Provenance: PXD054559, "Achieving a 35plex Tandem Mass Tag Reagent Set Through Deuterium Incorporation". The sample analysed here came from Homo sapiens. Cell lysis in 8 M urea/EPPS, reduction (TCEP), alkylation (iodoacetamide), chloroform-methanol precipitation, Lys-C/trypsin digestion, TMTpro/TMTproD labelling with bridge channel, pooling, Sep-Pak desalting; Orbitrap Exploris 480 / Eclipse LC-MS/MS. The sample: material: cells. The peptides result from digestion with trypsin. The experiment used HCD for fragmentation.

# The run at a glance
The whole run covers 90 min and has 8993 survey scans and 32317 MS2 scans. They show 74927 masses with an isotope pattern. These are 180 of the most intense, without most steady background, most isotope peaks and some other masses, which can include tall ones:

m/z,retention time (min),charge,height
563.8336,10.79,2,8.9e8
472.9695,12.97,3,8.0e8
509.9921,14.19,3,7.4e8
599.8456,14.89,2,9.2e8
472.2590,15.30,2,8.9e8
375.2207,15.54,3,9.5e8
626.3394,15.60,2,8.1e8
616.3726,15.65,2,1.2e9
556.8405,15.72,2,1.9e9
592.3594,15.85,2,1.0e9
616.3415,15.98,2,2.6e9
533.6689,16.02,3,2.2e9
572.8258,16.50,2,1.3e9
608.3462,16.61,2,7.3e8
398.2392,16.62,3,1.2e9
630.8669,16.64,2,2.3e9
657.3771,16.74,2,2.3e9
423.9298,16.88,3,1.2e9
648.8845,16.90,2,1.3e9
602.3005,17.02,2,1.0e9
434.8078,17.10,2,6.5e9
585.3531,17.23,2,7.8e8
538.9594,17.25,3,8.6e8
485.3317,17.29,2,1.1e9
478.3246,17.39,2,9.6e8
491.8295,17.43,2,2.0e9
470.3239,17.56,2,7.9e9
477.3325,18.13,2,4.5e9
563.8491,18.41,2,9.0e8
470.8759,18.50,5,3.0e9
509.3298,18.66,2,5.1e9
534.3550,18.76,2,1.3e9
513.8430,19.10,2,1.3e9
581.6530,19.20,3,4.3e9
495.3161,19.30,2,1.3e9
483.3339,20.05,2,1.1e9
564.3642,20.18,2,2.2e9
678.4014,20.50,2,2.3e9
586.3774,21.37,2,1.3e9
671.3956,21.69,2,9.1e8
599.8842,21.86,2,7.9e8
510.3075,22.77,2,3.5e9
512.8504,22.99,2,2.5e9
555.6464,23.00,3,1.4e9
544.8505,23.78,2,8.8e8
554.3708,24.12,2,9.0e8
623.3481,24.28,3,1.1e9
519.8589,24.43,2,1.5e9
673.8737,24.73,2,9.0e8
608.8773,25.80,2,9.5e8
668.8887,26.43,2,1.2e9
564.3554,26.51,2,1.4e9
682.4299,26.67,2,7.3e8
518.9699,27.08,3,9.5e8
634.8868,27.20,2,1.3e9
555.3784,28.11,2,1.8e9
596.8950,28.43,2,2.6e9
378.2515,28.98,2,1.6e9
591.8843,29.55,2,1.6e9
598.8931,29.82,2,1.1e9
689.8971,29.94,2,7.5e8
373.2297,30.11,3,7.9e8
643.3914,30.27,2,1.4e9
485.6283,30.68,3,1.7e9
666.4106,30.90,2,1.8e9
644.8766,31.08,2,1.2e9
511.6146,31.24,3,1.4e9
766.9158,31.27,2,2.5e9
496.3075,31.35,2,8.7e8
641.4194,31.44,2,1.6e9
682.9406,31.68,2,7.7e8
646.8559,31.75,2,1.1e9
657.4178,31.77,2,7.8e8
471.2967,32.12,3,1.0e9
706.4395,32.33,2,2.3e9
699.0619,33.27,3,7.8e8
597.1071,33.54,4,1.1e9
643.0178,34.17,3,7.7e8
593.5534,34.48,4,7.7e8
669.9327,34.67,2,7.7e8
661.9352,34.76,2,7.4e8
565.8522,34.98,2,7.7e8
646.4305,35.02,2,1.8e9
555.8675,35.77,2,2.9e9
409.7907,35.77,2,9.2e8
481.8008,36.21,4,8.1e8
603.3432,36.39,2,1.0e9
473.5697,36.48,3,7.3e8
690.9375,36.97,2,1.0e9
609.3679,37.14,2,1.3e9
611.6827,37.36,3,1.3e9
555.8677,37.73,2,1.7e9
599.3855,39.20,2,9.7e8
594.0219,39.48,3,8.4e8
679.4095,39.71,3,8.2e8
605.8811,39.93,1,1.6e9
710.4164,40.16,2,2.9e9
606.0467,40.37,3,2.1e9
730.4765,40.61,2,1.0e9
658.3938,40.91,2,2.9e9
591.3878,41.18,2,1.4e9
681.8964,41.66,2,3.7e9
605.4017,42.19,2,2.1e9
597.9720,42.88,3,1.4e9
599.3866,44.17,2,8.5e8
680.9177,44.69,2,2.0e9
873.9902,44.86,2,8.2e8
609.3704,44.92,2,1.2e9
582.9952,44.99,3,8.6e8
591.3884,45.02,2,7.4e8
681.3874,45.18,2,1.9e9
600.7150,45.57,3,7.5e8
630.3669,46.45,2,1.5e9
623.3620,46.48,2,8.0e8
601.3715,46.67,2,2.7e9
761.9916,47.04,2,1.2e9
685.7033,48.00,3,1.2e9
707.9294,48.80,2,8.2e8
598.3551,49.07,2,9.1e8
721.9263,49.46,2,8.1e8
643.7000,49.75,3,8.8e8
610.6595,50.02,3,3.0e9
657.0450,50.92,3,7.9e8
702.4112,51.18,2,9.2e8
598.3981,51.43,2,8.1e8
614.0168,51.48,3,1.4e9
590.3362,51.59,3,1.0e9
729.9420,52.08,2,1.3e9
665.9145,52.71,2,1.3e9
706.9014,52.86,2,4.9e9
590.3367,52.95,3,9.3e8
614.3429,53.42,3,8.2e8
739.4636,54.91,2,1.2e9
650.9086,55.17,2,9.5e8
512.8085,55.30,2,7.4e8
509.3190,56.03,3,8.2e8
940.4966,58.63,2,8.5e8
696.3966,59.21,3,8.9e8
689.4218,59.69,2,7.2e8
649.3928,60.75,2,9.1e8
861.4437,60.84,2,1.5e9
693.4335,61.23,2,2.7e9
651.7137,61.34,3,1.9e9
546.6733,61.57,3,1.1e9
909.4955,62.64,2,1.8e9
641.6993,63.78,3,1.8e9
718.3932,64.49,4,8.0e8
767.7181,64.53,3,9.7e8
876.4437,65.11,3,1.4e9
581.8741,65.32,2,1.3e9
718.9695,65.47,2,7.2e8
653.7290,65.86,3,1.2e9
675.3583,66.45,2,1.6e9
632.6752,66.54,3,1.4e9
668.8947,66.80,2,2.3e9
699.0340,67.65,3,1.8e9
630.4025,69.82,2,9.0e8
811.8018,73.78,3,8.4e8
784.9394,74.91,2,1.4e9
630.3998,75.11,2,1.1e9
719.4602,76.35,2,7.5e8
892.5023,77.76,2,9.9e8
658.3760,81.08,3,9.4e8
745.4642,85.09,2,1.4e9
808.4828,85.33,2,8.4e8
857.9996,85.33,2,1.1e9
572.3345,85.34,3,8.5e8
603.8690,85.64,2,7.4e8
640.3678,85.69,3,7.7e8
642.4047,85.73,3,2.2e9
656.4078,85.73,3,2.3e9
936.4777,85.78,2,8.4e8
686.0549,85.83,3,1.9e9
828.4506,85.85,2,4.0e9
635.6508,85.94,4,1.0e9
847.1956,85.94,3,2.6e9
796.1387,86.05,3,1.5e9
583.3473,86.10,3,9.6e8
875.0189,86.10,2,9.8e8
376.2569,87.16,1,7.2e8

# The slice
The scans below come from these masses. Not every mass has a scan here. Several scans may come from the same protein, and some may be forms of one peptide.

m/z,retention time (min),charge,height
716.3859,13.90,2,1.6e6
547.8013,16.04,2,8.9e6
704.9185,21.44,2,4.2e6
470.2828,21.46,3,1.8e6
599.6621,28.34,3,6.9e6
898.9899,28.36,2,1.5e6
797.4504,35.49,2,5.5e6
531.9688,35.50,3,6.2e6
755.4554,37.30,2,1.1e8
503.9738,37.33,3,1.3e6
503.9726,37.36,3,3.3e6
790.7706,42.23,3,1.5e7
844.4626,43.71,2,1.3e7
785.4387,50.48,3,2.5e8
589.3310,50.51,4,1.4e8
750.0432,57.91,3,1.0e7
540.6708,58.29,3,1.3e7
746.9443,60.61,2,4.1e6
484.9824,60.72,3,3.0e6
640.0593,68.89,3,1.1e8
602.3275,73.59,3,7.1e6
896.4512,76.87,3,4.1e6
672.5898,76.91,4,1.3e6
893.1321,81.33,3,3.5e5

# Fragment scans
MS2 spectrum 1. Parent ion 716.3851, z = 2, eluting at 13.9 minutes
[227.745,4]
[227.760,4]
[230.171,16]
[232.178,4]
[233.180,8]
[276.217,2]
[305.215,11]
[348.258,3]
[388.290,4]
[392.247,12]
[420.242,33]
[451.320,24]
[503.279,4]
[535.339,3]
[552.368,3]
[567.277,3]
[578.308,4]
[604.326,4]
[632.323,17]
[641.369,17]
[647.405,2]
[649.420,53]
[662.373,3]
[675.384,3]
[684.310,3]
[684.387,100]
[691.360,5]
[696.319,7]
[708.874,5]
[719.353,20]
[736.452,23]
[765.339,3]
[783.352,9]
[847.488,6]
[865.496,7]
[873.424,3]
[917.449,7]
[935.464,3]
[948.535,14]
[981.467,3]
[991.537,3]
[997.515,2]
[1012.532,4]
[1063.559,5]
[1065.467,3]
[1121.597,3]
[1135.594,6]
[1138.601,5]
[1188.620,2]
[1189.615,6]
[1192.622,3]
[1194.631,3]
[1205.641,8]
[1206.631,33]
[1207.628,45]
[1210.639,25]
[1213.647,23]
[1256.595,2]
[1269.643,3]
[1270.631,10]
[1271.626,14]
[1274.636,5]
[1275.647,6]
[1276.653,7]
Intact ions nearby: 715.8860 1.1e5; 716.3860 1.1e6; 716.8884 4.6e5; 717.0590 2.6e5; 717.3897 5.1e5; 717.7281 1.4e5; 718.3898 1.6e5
Identified fragments: {"y1 +K(tmtpro)": 451.320, "y2 +T": 552.368, "y3 +P": 649.420, "y4 +S": 736.452, "y5 +E": 865.496, "y6 +M(ox)": 1012.532, "b1 +(tmtpro)-D": 420.242, "b2 +M(ox)": 567.277, "b3 +E": 696.319, "b4 +S": 783.352, "y2-NH3": 535.339, "y5-H2O": 847.488, "y6-CH4SO": 948.535, "b2-CH4SO": 503.279, "b3-CH4SO": 632.323, "b4-CH4SO": 719.353, "b4-H2O": 765.339, "b6-CH4SO": 917.449, "a1": 392.247, "prec-CH4SO++": 684.387, "whole tag": 305.215}
Proposed peptides:
1. (tmtpro)-DM(ox)ESPTK(tmtpro) (prob. 0.99)
Source protein: Microtubule-associated protein 4 (MAP4, P27816)

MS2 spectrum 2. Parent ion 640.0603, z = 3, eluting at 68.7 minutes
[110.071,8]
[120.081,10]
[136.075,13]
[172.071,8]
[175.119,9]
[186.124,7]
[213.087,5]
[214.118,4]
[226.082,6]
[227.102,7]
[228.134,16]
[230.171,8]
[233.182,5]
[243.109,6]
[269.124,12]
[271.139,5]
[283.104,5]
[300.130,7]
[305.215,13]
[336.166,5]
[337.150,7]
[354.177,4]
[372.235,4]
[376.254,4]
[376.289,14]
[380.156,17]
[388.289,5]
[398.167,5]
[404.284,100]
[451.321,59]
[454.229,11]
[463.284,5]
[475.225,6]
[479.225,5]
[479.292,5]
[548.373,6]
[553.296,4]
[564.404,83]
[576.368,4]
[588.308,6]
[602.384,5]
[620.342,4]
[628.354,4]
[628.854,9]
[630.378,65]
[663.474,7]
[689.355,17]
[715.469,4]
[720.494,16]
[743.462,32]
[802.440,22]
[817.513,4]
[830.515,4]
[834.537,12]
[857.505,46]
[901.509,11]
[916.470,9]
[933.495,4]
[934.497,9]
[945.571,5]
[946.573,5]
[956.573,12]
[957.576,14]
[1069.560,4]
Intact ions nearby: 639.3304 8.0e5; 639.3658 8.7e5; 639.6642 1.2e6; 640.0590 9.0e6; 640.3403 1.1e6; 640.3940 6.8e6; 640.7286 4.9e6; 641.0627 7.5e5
Identified fragments: {"y1 +K(tmtpro)": 451.321, "y2 +L": 564.404, "y3 +V": 663.474, "y4 +G": 720.494, "y5 +N": 834.537, "b1 +(tmtpro)-V": 404.284, "b3 +PE": 630.378, "b4 +L": 743.462, "b5 +N": 857.505, "b6 +V": 956.573, "y5-NH3": 817.513, "y6-NH3": 945.571, "a1": 376.289, "a3": 602.384, "a4": 715.469, "NG internal": 172.071, "NV-CO internal": 186.124, "NV internal": 214.118, "PE internal": 227.102, "LN internal": 228.134, "QN internal": 243.109, "NGV internal": 271.139, "QNG internal": 300.130, "PELN internal": 454.229, "PELNV internal": 553.296, "whole tag": 305.215, "y6-NH3 isotope": 946.573, "b6 isotope": 957.576}
Proposed peptides:
1. (tmtpro)-VPELNVQNGVLK(tmtpro) (prob. 0.99)
Source protein: Splicing factor 3B subunit 1 (SF3B1, O75533)

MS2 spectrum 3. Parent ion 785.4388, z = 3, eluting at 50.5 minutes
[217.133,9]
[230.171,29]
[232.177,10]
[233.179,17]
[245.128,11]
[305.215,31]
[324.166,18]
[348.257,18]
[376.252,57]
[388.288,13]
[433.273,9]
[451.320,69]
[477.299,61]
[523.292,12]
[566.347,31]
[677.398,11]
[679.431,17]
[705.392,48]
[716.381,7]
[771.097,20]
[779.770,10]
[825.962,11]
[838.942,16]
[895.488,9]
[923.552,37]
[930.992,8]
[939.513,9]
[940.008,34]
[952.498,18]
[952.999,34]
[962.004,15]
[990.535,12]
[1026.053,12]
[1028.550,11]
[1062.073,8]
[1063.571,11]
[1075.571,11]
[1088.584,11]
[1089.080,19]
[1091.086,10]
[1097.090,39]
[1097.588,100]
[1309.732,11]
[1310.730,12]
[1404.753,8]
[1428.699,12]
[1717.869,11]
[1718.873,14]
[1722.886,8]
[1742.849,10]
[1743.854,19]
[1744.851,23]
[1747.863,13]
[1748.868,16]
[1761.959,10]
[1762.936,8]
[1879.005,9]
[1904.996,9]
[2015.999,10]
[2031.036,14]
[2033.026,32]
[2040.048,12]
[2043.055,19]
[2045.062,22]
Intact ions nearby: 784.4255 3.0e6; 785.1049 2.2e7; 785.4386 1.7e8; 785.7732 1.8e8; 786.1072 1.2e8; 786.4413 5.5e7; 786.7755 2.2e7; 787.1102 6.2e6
Identified fragments: {"y1 +K(tmtpro)": 451.320, "y2 +D": 566.347, "y3 +I": 679.431, "y5 +PF": 923.552, "y9": 1309.732, "y14++": 939.513, "b1 +(tmtpro)-A": 376.252, "b2 +T": 477.299, "b4 +PM": 705.392, "b7++ +PSR": 523.292, "b11++": 716.381, "b15++": 952.498, "y13-H2O": 1762.936, "y14-NH3++": 930.992, "b7-NH3": 1028.550, "a1": 348.257, "a4": 677.398, "prec-NH3+++": 779.770, "whole tag": 305.215, "b15++ isotope": 952.999, "y9 isotope": 1310.730}
Proposed peptides:
1. (tmtpro)-ATPMPSRPSTTPFIDK(tmtpro) (prob. 0.99)
Source protein: Microtubule-associated protein 4 (MAP4, P27816)

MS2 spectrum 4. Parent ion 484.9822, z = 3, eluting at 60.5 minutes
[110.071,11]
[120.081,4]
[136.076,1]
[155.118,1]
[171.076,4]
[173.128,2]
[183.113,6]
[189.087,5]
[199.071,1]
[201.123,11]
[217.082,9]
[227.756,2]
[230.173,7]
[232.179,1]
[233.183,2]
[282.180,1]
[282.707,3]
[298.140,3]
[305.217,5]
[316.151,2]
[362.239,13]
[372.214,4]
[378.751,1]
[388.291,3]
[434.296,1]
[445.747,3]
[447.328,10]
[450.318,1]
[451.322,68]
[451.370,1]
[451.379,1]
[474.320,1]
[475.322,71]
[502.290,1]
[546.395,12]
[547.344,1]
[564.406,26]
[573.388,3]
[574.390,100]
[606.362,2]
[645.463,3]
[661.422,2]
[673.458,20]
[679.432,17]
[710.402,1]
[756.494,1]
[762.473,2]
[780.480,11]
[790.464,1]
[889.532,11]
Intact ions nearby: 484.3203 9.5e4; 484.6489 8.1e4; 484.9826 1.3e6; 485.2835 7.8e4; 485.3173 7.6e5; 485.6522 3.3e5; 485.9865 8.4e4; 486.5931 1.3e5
Identified fragments: {"y1 +K(tmtpro)": 451.322, "y2 +L": 564.406, "y2++": 282.707, "y3 +D": 679.432, "y4 +T": 780.480, "b1 +(tmtpro)-G": 362.239, "b2 +L": 475.322, "b3 +V": 574.390, "b4 +V": 673.458, "b6 +TD": 889.532, "y1-NH3": 434.296, "y3-H2O": 661.422, "y4-H2O": 762.473, "b5-H2O": 756.494, "a2": 447.328, "a3": 546.395, "a4": 645.463, "VT-CO internal": 173.128, "VT-H2O internal": 183.113, "TD-CO internal": 189.087, "TD-H2O internal": 199.071, "VT internal": 201.123, "TD internal": 217.082, "VTD-H2O internal": 298.140, "VTD internal": 316.151, "whole tag": 305.217}
Proposed peptides:
1. (tmtpro)-GLVVTDLK(tmtpro) (prob. 0.99)
Source protein: Chitinase domain-containing protein 1 (CHID1, Q9BWS9)

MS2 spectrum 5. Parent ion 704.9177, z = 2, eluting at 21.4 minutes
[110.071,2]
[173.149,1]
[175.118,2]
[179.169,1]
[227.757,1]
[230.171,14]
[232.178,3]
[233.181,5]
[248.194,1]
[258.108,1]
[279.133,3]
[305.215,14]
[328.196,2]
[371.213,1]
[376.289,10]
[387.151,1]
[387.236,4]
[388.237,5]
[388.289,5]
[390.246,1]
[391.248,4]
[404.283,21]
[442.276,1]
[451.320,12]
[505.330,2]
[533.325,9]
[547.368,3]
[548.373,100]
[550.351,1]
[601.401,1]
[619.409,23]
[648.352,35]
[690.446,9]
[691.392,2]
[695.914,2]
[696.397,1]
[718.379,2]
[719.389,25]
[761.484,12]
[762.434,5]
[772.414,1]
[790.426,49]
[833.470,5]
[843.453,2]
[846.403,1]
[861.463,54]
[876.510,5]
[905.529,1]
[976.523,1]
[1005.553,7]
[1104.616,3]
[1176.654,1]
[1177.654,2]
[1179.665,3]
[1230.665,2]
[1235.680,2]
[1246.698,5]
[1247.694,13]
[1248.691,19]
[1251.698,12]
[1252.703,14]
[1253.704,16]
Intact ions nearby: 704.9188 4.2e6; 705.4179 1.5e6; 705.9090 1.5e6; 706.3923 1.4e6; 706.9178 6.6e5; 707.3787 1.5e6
Identified fragments: {"y1 +K(tmtpro)": 451.320, "y2 +P": 548.373, "y3 +A": 619.409, "y4 +A": 690.446, "y5 +A": 761.484, "y6 +D": 876.510, "y7 +E": 1005.553, "b1 +(tmtpro)-V": 404.283, "b2 +E": 533.325, "b3 +D": 648.352, "b4 +A": 719.389, "b5 +A": 790.426, "b6 +A": 861.463, "y3-H2O": 601.401, "b5-H2O": 772.414, "b6-H2O": 843.453, "a1": 376.289, "a2": 505.330, "a4": 691.392, "a5": 762.434, "a6": 833.470, "prec-H2O++": 695.914, "DAA internal": 258.108, "EDAA internal": 387.151, "whole tag": 305.215}
Proposed peptides:
1. (tmtpro)-VEDAAAPK(tmtpro) (prob. 0.99)
Source protein: Ubiquitin carboxyl-terminal hydrolase 42 (USP42, Q9H9J4)

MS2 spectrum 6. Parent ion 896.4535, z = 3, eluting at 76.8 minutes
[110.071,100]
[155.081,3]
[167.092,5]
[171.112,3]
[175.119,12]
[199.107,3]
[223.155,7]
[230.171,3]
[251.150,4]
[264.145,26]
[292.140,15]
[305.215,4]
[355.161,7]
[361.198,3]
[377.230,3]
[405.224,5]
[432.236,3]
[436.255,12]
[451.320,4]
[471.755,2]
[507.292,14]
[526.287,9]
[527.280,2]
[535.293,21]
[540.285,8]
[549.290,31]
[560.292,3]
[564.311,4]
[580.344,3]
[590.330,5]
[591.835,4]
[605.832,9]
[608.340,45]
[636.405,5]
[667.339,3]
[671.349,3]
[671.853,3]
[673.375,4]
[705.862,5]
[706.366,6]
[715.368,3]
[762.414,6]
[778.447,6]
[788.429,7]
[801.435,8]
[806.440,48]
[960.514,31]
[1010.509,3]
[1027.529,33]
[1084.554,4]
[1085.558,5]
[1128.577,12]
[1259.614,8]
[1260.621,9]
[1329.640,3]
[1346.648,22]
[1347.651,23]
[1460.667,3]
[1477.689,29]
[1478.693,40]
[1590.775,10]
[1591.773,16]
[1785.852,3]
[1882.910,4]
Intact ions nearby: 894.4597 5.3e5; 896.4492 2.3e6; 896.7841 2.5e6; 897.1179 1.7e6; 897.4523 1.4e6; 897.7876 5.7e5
Identified fragments: {"y1 +R": 175.119, "y2 +W": 361.198, "y3 +A": 432.236, "y4 +Q": 560.292, "y5 +L": 673.375, "y6 +Q": 801.435, "y8 +PE": 1027.529, "y9 +T": 1128.577, "y10 +M": 1259.614, "y11 +S": 1346.648, "y12 +M": 1477.689, "y13 +I": 1590.775, "b1 +(tmtpro)-M": 436.255, "b2 +A": 507.292, "b3 +T": 608.340, "b5 +PT": 806.440, "b7 +PG": 960.514, "b8++ +H": 549.290, "b9++ +I": 605.832, "b10++ +M": 671.349, "y8-NH3": 1010.509, "y12-NH3": 1460.667, "b3-H2O": 590.330, "b5-H2O": 788.429, "b8-H2O++": 540.285, "b11-H2O++": 705.862, "a3": 580.344, "a5": 778.447, "PG internal": 155.081, "TP-CO internal": 171.112, "TP internal": 199.107, "HI-CO internal": 223.155, "HI internal": 251.150, "PGH internal": 292.140, "PEQ internal": 355.161, "PGHI internal": 405.224, "PEQLQA internal": 667.339, "imm(H)": 110.071, "whole tag": 305.215, "b10++ isotope": 671.853, "b11-H2O++ isotope": 706.366, "y10 isotope": 1260.621, "y11 isotope": 1347.651, "y12 isotope": 1478.693, "y13 isotope": 1591.773}
Proposed peptides:
1. (tmtpro)-MATPTPGHIMSMTPEQLQAWR (prob. 0.99)
Source protein: Splicing factor 3B subunit 1 (SF3B1, O75533)

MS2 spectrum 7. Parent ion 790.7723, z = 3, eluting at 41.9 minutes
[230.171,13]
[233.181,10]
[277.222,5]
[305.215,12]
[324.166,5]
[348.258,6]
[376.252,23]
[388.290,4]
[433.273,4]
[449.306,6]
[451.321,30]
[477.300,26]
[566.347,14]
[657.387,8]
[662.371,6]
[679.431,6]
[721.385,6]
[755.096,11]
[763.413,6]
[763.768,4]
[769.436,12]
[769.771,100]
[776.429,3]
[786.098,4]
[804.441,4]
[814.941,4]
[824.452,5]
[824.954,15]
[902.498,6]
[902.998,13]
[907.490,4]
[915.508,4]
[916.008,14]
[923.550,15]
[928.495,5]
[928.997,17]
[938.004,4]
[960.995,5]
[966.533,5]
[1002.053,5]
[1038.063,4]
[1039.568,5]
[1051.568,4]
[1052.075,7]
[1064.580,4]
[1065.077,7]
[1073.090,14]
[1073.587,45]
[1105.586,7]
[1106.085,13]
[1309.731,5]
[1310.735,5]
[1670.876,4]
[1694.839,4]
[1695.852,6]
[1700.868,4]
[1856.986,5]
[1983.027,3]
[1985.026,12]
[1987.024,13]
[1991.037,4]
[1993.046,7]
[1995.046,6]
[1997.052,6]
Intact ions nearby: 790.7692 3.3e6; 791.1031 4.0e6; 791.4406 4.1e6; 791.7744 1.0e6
Relative to scan 3, the neutral mass is about 16.00 Da heavier. The peaks in common include that scan's b1, b2, y1, y2, y3, y5 and y9. Shifted by that mass: that scan's b4 to 721.385.
Identified fragments: {"y1 +K(tmtpro)": 451.321, "y2 +D": 566.347, "y3 +I": 679.431, "y5 +PF": 923.550, "y9": 1309.731, "y15": 1995.046, "b1 +(tmtpro)-A": 376.252, "b2 +T": 477.300, "b4 +PM(ox)": 721.385, "b4-CH4SO": 657.387, "a1": 348.258, "a2": 449.306, "prec-CH4SO+++": 769.436, "whole tag": 305.215, "y9 isotope": 1310.735}
Proposed peptides:
1. (tmtpro)-ATPM(ox)PSRPSTTPFIDK(tmtpro) (prob. 0.99)
Source protein: Microtubule-associated protein 4 (MAP4, P27816)

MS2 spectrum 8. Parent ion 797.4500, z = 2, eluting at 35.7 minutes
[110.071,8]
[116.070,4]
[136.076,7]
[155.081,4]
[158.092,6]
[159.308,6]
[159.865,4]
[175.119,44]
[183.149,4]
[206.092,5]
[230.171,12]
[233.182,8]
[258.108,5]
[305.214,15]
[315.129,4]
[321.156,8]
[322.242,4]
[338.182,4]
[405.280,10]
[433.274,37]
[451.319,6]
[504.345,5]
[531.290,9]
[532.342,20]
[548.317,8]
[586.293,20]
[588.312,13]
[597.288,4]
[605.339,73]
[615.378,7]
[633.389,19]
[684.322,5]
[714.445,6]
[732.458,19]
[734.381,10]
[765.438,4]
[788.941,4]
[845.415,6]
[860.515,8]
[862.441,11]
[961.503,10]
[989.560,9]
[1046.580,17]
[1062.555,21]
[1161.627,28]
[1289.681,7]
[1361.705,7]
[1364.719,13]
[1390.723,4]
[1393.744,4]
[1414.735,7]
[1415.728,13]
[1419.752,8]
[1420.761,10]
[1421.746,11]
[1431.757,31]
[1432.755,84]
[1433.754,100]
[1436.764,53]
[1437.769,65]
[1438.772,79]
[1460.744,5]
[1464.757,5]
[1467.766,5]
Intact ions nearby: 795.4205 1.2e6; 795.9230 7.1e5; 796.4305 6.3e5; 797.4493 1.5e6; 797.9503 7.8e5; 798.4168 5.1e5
Identified fragments: {"y1 +R": 175.119, "y2 +Y": 338.182, "y4 +PL": 548.317, "y5 +G": 605.339, "y6 +E": 734.381, "y7 +Q": 862.441, "y8 +V": 961.503, "y9 +T": 1062.555, "y10 +V": 1161.627, "b1 +(tmtpro)-Q": 433.274, "b2 +V": 532.342, "b3 +T": 633.389, "b4 +V": 732.458, "b5 +Q": 860.515, "b6 +E": 989.560, "b7 +G": 1046.580, "y1-NH3": 158.092, "y2-NH3": 321.156, "y4-NH3": 531.290, "y5-NH3": 588.312, "y7-NH3": 845.415, "b3-H2O": 615.378, "b4-H2O": 714.445, "a1": 405.280, "a2": 504.345, "prec-NH3++": 788.941, "QEG internal": 315.129, "imm(Y)": 136.076, "whole tag": 305.214}
Proposed peptides:
1. (tmtpro)-QVTVQEGPLYR (prob. 0.99)
Source protein: Immunoglobulin superfamily member 3 (IGSF3, O75054)

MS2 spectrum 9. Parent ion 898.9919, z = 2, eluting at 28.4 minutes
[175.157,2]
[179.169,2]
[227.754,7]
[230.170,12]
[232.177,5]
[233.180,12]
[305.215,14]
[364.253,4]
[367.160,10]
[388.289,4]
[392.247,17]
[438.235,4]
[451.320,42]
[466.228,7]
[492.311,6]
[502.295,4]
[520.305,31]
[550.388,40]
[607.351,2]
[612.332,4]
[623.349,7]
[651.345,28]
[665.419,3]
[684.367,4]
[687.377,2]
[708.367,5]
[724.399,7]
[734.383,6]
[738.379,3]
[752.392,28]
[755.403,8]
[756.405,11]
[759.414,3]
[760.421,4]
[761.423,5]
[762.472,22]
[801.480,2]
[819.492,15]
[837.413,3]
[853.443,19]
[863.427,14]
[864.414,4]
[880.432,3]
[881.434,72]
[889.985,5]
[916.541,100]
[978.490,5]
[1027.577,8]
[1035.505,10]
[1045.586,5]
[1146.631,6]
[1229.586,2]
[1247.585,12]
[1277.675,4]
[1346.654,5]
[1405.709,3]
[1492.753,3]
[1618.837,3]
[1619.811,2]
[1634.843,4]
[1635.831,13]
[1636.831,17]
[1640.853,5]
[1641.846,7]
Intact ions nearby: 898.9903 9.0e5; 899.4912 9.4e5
Identified fragments: {"y1 +K(tmtpro)": 451.320, "y2 +V": 550.388, "y3 +D": 665.419, "y4 +P": 762.472, "y5 +G": 819.492, "y6 +P": 916.541, "y7 +E": 1045.586, "y8 +T": 1146.631, "y9 +M": 1277.675, "b1 +(tmtpro)-S": 392.247, "b2 +Q": 520.305, "b3 +M": 651.345, "b4 +T": 752.392, "b5 +E": 881.434, "b6 +P": 978.490, "b7 +G": 1035.505, "b9 +PD": 1247.585, "b10 +V": 1346.654, "y5-H2O": 801.480, "y7-H2O": 1027.577, "b2-H2O": 502.295, "b4-H2O": 734.383, "b5-H2O": 863.427, "b5-NH3": 864.414, "b9-H2O": 1229.586, "a1": 364.253, "a2": 492.311, "a3": 623.349, "a4": 724.399, "a5": 853.443, "prec-H2O++": 889.985, "PGPD internal": 367.160, "PGPDV internal": 466.228, "whole tag": 305.215}
Proposed peptides:
1. (tmtpro)-SQMTEPGPDVK(tmtpro) (prob. 0.99)
Source protein: Protein IMPACT (IMPACT, Q9P2X3)

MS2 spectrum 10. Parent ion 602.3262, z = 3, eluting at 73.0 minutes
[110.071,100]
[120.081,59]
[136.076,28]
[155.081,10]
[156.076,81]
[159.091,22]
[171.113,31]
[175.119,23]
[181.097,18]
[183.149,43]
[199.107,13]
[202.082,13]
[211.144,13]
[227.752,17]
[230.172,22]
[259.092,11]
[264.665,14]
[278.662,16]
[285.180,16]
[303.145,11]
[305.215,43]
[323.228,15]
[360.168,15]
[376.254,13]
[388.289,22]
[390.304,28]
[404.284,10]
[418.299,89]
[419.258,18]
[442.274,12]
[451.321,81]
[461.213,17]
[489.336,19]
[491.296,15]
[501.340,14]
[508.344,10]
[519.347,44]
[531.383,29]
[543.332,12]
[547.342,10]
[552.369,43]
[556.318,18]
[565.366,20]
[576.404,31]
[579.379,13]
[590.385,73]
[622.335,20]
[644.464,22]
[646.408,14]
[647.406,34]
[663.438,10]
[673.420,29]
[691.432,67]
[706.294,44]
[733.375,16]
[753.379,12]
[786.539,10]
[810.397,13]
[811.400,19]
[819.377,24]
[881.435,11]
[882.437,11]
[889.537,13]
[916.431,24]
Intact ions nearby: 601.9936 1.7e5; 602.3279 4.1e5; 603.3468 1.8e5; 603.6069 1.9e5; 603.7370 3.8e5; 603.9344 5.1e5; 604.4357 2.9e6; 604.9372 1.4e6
Identified fragments: {"y1 +H": 156.076, "y2 +F": 303.145, "y3 +G": 360.168, "y4 +T": 461.213, "y7 +GGM": 706.294, "y8 +L": 819.377, "y9 +P": 916.431, "b1 +(tmtpro)-L": 418.299, "b2 +T": 519.347, "b3 +A": 590.385, "b4 +T": 691.432, "b6 +PT": 889.537, "b2-H2O": 501.340, "b4-H2O": 673.420, "a1": 390.304, "a4": 663.438, "LG internal": 171.113, "TP-H2O internal": 181.097, "PL-CO internal": 183.149, "TP internal": 199.107, "PL internal": 211.144, "imm(H)": 110.071, "imm(F)": 120.081, "whole tag": 305.215}
Proposed peptides:
1. (tmtpro)-LTATPTPLGGMTGFH (prob. 0.99)
Source protein: Splicing factor 3B subunit 1 (SF3B1, O75533)

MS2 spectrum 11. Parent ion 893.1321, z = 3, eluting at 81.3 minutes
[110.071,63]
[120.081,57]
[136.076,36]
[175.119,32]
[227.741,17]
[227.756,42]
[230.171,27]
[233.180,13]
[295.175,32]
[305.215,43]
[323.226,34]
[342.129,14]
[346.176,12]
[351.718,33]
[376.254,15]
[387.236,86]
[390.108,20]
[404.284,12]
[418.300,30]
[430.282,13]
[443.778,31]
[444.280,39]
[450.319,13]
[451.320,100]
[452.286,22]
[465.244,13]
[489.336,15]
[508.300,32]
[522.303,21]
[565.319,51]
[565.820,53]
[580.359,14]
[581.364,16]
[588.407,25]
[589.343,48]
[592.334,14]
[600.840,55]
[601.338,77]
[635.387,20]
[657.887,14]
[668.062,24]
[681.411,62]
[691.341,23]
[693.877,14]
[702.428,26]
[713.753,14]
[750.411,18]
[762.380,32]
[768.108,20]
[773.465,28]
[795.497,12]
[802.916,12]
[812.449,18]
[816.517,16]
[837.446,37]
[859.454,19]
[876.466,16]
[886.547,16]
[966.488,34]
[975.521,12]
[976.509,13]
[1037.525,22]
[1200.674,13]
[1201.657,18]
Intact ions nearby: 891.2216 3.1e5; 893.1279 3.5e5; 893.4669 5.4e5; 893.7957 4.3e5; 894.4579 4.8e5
Identified fragments: {"y1 +K(tmtpro)": 451.320, "y2 +E": 580.359, "y3 +T": 681.411, "y4 +M": 812.449, "y5 +Y": 975.521, "b1 +(tmtpro)-F": 452.286, "b2 +H": 589.343, "b2++": 295.175, "b3 +L": 702.428, "b3++": 351.718, "b4 +A": 773.465, "b4++": 387.236, "b5 +L": 886.547, "b5++": 443.778, "b6++ +E": 508.300, "b7++ +N": 565.319, "b8 +A": 1200.674, "b8++": 600.840, "C(cam)ND internal": 390.108, "imm(H)": 110.071, "imm(F)": 120.081, "imm(Y)": 136.076, "whole tag": 305.215, "b7++ isotope": 565.820, "b8++ isotope": 601.338}
Proposed peptides:
1. (tmtpro)-FHLALENAIC(cam)NDYMTEK(tmtpro) (prob. 0.90)
Source protein: GDP-fucose protein O-fucosyltransferase 4 (FUT11, Q495W5)

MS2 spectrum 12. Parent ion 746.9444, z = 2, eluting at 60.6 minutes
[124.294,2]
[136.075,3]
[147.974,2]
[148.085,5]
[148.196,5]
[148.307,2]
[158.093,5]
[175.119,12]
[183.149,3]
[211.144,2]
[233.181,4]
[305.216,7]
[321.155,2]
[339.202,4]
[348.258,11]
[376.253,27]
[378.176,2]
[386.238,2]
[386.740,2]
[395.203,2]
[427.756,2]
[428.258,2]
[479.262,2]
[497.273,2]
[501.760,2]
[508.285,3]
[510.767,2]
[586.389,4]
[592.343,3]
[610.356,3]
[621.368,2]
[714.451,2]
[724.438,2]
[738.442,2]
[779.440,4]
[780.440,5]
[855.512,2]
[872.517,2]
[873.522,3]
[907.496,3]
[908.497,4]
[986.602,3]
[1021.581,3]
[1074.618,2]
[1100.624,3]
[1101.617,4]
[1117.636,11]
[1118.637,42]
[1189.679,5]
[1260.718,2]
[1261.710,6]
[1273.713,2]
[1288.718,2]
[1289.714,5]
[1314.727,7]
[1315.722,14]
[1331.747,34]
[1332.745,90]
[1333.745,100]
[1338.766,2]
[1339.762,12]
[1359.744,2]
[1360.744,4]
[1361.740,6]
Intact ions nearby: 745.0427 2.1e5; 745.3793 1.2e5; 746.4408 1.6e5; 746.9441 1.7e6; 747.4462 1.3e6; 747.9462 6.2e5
Identified fragments: {"y1 +R": 175.119, "y3 +GY": 395.203, "y4 +L": 508.285, "y5 +L": 621.368, "y7 +GT": 779.440, "y8 +Q": 907.496, "y10 +PL": 1117.636, "b1 +(tmtpro)-A": 376.253, "b3 +PL": 586.389, "b4 +Q": 714.451, "b6 +GT": 872.517, "y1-NH3": 158.093, "y2-NH3": 321.155, "y3-NH3": 378.176, "y10-NH3": 1100.624, "a1": 348.258, "prec-NH3++": 738.442, "imm(Y)": 136.075, "whole tag": 305.216}
Proposed peptides:
1. (tmtpro)-APLQGTLLGYR (prob. 0.99)
Source protein: Tyrosine-protein kinase receptor UFO (AXL, P30530)

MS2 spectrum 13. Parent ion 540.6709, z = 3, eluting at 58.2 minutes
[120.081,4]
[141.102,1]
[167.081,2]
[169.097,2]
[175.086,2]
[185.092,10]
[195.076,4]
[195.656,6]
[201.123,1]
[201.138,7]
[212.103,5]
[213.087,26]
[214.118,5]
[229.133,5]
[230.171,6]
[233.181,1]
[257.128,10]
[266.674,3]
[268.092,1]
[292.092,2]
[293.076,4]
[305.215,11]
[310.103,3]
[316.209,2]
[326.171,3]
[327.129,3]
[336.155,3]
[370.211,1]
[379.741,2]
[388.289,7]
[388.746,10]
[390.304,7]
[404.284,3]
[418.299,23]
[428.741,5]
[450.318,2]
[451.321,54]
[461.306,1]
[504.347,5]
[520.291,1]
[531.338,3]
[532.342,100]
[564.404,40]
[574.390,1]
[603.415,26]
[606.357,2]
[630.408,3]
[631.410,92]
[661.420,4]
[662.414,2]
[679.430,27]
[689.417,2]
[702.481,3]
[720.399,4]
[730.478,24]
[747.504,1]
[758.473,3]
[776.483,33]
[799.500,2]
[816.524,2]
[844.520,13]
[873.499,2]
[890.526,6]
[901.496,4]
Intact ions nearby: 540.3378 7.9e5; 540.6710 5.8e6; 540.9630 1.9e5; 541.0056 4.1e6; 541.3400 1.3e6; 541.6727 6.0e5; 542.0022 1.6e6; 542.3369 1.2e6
Identified fragments: {"y1 +K(tmtpro)": 451.321, "y2 +L": 564.404, "y3 +D": 679.430, "y4 +P": 776.483, "y4++": 388.746, "y5 +N": 890.526, "b1 +(tmtpro)-I": 418.299, "b2 +N": 532.342, "b3 +V": 631.410, "b4 +V": 730.478, "b5 +N": 844.520, "y3-H2O": 661.420, "y4-H2O": 758.473, "y4-H2O++": 379.741, "y5-NH3": 873.499, "a1": 390.304, "a2": 504.347, "a3": 603.415, "a4": 702.481, "a5": 816.524, "PD-CO internal": 185.092, "NP internal": 212.103, "PD internal": 213.087, "NV internal": 214.118, "PDL internal": 326.171, "NPD internal": 327.129, "whole tag": 305.215}
Proposed peptides:
1. (tmtpro)-INVVNPDLK(tmtpro) (prob. 0.99)
Source protein: HSPB1-associated protein 1 (HSPBAP1, Q96EW2)

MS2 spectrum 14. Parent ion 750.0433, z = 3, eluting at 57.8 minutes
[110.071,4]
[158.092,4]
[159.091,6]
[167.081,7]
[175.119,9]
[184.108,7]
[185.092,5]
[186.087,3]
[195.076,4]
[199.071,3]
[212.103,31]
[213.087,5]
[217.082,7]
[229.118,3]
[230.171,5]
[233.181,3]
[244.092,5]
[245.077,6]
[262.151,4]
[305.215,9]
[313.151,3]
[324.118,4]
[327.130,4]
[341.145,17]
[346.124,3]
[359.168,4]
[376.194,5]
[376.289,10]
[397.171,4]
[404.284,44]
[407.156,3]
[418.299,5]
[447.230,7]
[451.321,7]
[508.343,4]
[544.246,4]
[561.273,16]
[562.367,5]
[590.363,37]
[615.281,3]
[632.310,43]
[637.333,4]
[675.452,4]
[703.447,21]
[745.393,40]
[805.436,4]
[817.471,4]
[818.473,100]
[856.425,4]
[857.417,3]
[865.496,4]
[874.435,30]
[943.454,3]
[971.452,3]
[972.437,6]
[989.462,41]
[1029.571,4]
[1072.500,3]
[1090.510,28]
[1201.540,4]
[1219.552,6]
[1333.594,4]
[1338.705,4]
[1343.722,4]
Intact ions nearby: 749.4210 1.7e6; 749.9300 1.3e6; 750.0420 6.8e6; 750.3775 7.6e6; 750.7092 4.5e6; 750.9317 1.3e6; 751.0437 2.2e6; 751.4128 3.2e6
Identified fragments: {"y1 +R": 175.119, "y2 +S": 262.151, "y3 +N": 376.194, "y4 +A": 447.230, "y5 +N": 561.273, "y6 +A": 632.310, "y7 +I": 745.393, "y8 +E": 874.435, "y9 +N(deam)": 989.462, "y10 +T": 1090.510, "y11 +E": 1219.552, "y12 +N": 1333.594, "b1 +(tmtpro)-V": 404.284, "b2 +W": 590.363, "b3 +L": 703.447, "b4 +D": 818.473, "b6 +PN": 1029.571, "y1-NH3": 158.092, "y3-NH3": 359.168, "y5-NH3": 544.246, "y6-NH3": 615.281, "y8-H2O": 856.425, "y8-NH3": 857.417, "y9-H2O": 971.452, "y9-NH3": 972.437, "y10-H2O": 1072.500, "y11-H2O": 1201.540, "a1": 376.289, "a2": 562.367, "a3": 675.452, "PN-CO internal": 184.108, "DP-CO internal": 185.092, "AN internal": 186.087, "TN(deam)-H2O internal": 199.071, "PN internal": 212.103, "DP internal": 213.087, "TN(deam) internal": 217.082, "LD internal": 229.118, "NE internal": 244.092, "N(deam)E internal": 245.077, "DPN internal": 327.130, "PNE internal": 341.145, "ETN(deam) internal": 346.124, "imm(W)": 159.091, "whole tag": 305.215}
Proposed peptides:
1. (tmtpro)-VWLDPNETN(deam)EIANANSR (prob. 0.99)
Source protein: Large ribosomal subunit protein eL19 (RPL19, P84098)

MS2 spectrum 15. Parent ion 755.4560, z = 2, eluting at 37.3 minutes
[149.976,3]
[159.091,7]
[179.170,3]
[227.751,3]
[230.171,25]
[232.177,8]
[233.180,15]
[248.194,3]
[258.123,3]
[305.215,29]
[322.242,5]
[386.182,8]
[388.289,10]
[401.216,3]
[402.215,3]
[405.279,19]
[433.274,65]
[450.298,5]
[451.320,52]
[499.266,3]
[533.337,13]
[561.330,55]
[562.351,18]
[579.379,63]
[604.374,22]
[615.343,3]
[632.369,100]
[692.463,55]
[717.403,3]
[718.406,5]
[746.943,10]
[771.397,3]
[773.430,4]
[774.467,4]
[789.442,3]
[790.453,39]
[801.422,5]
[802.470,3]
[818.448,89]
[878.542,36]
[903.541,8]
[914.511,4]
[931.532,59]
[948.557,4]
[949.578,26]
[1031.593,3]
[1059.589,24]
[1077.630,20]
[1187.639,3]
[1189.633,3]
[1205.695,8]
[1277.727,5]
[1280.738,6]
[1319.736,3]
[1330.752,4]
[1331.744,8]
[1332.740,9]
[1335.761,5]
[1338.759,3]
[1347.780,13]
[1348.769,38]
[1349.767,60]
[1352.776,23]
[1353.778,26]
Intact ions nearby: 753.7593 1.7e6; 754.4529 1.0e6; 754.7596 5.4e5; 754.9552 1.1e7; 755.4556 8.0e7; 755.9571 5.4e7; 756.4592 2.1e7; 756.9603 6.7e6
Identified fragments: {"y1 +K(tmtpro)": 451.320, "y2 +Q": 579.379, "y3 +I": 692.463, "y4 +W": 878.542, "y5 +A": 949.578, "y6 +Q": 1077.630, "b1 +(tmtpro)-Q": 433.274, "b2 +Q": 561.330, "b3 +A": 632.369, "b4 +W": 818.448, "b5 +I": 931.532, "b6 +Q": 1059.589, "y2-NH3": 562.351, "b3-NH3": 615.343, "b4-NH3": 801.422, "b5-NH3": 914.511, "a1": 405.279, "a2": 533.337, "a3": 604.374, "a4": 790.453, "a5": 903.541, "a6": 1031.593, "prec-NH3++": 746.943, "AW internal": 258.123, "QAW internal": 386.182, "QAWI internal": 499.266, "imm(W)": 159.091, "whole tag": 305.215}
Proposed peptides:
1. (tmtpro)-QQAWIQK(tmtpro) (prob. 0.99)
Source protein: Cell growth-regulating nucleolar protein (LYAR, Q9NX58)

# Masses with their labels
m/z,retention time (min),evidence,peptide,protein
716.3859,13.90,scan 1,(tmtpro)-DM(ox)ESPTK(tmtpro),MAP4
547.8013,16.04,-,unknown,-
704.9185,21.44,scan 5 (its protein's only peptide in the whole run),(tmtpro)-VEDAAAPK(tmtpro),USP42 (rests on one peptide)
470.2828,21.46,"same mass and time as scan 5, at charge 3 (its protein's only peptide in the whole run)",(tmtpro)-VEDAAAPK(tmtpro),USP42 (rests on one peptide)
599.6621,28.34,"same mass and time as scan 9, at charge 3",(tmtpro)-SQMTEPGPDVK(tmtpro),IMPACT
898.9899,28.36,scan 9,(tmtpro)-SQMTEPGPDVK(tmtpro),IMPACT
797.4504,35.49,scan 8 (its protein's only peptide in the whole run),(tmtpro)-QVTVQEGPLYR,IGSF3 (rests on one peptide)
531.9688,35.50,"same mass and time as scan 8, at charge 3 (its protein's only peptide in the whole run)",(tmtpro)-QVTVQEGPLYR,IGSF3 (rests on one peptide)
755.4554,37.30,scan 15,(tmtpro)-QQAWIQK(tmtpro),LYAR
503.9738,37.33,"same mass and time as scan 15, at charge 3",(tmtpro)-QQAWIQK(tmtpro),LYAR
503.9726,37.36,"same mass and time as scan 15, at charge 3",(tmtpro)-QQAWIQK(tmtpro),LYAR
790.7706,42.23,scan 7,(tmtpro)-ATPM(ox)PSRPSTTPFIDK(tmtpro),MAP4
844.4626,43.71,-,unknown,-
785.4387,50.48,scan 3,(tmtpro)-ATPMPSRPSTTPFIDK(tmtpro),MAP4
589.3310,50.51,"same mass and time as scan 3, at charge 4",(tmtpro)-ATPMPSRPSTTPFIDK(tmtpro),MAP4
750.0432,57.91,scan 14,(tmtpro)-VWLDPNETN(deam)EIANANSR,RPL19
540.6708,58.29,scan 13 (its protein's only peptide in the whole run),(tmtpro)-INVVNPDLK(tmtpro),HSPBAP1 (rests on one peptide)
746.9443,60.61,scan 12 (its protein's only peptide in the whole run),(tmtpro)-APLQGTLLGYR,AXL (rests on one peptide)
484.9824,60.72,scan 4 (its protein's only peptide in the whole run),(tmtpro)-GLVVTDLK(tmtpro),CHID1 (rests on one peptide)
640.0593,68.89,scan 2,(tmtpro)-VPELNVQNGVLK(tmtpro),SF3B1
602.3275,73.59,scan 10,(tmtpro)-LTATPTPLGGMTGFH,SF3B1
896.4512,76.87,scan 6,(tmtpro)-MATPTPGHIMSMTPEQLQAWR,SF3B1
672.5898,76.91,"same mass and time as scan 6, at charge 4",(tmtpro)-MATPTPGHIMSMTPEQLQAWR,SF3B1
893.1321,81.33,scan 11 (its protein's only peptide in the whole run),(tmtpro)-FHLALENAIC(cam)NDYMTEK(tmtpro),FUT11 (rests on one peptide)

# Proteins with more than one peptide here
- Scans 1, 3 and 7: 2 peptides of Microtubule-associated protein 4 (MAP4, P27816). These scans cover residues 277-283 and 891-906 of its 1152 residues.
- Scans 2, 6 and 10: 3 peptides of Splicing factor 3B subunit 1 (SF3B1, O75533). These scans cover residues 367-387, 431-445 and 1138-1149 of its 1304 residues.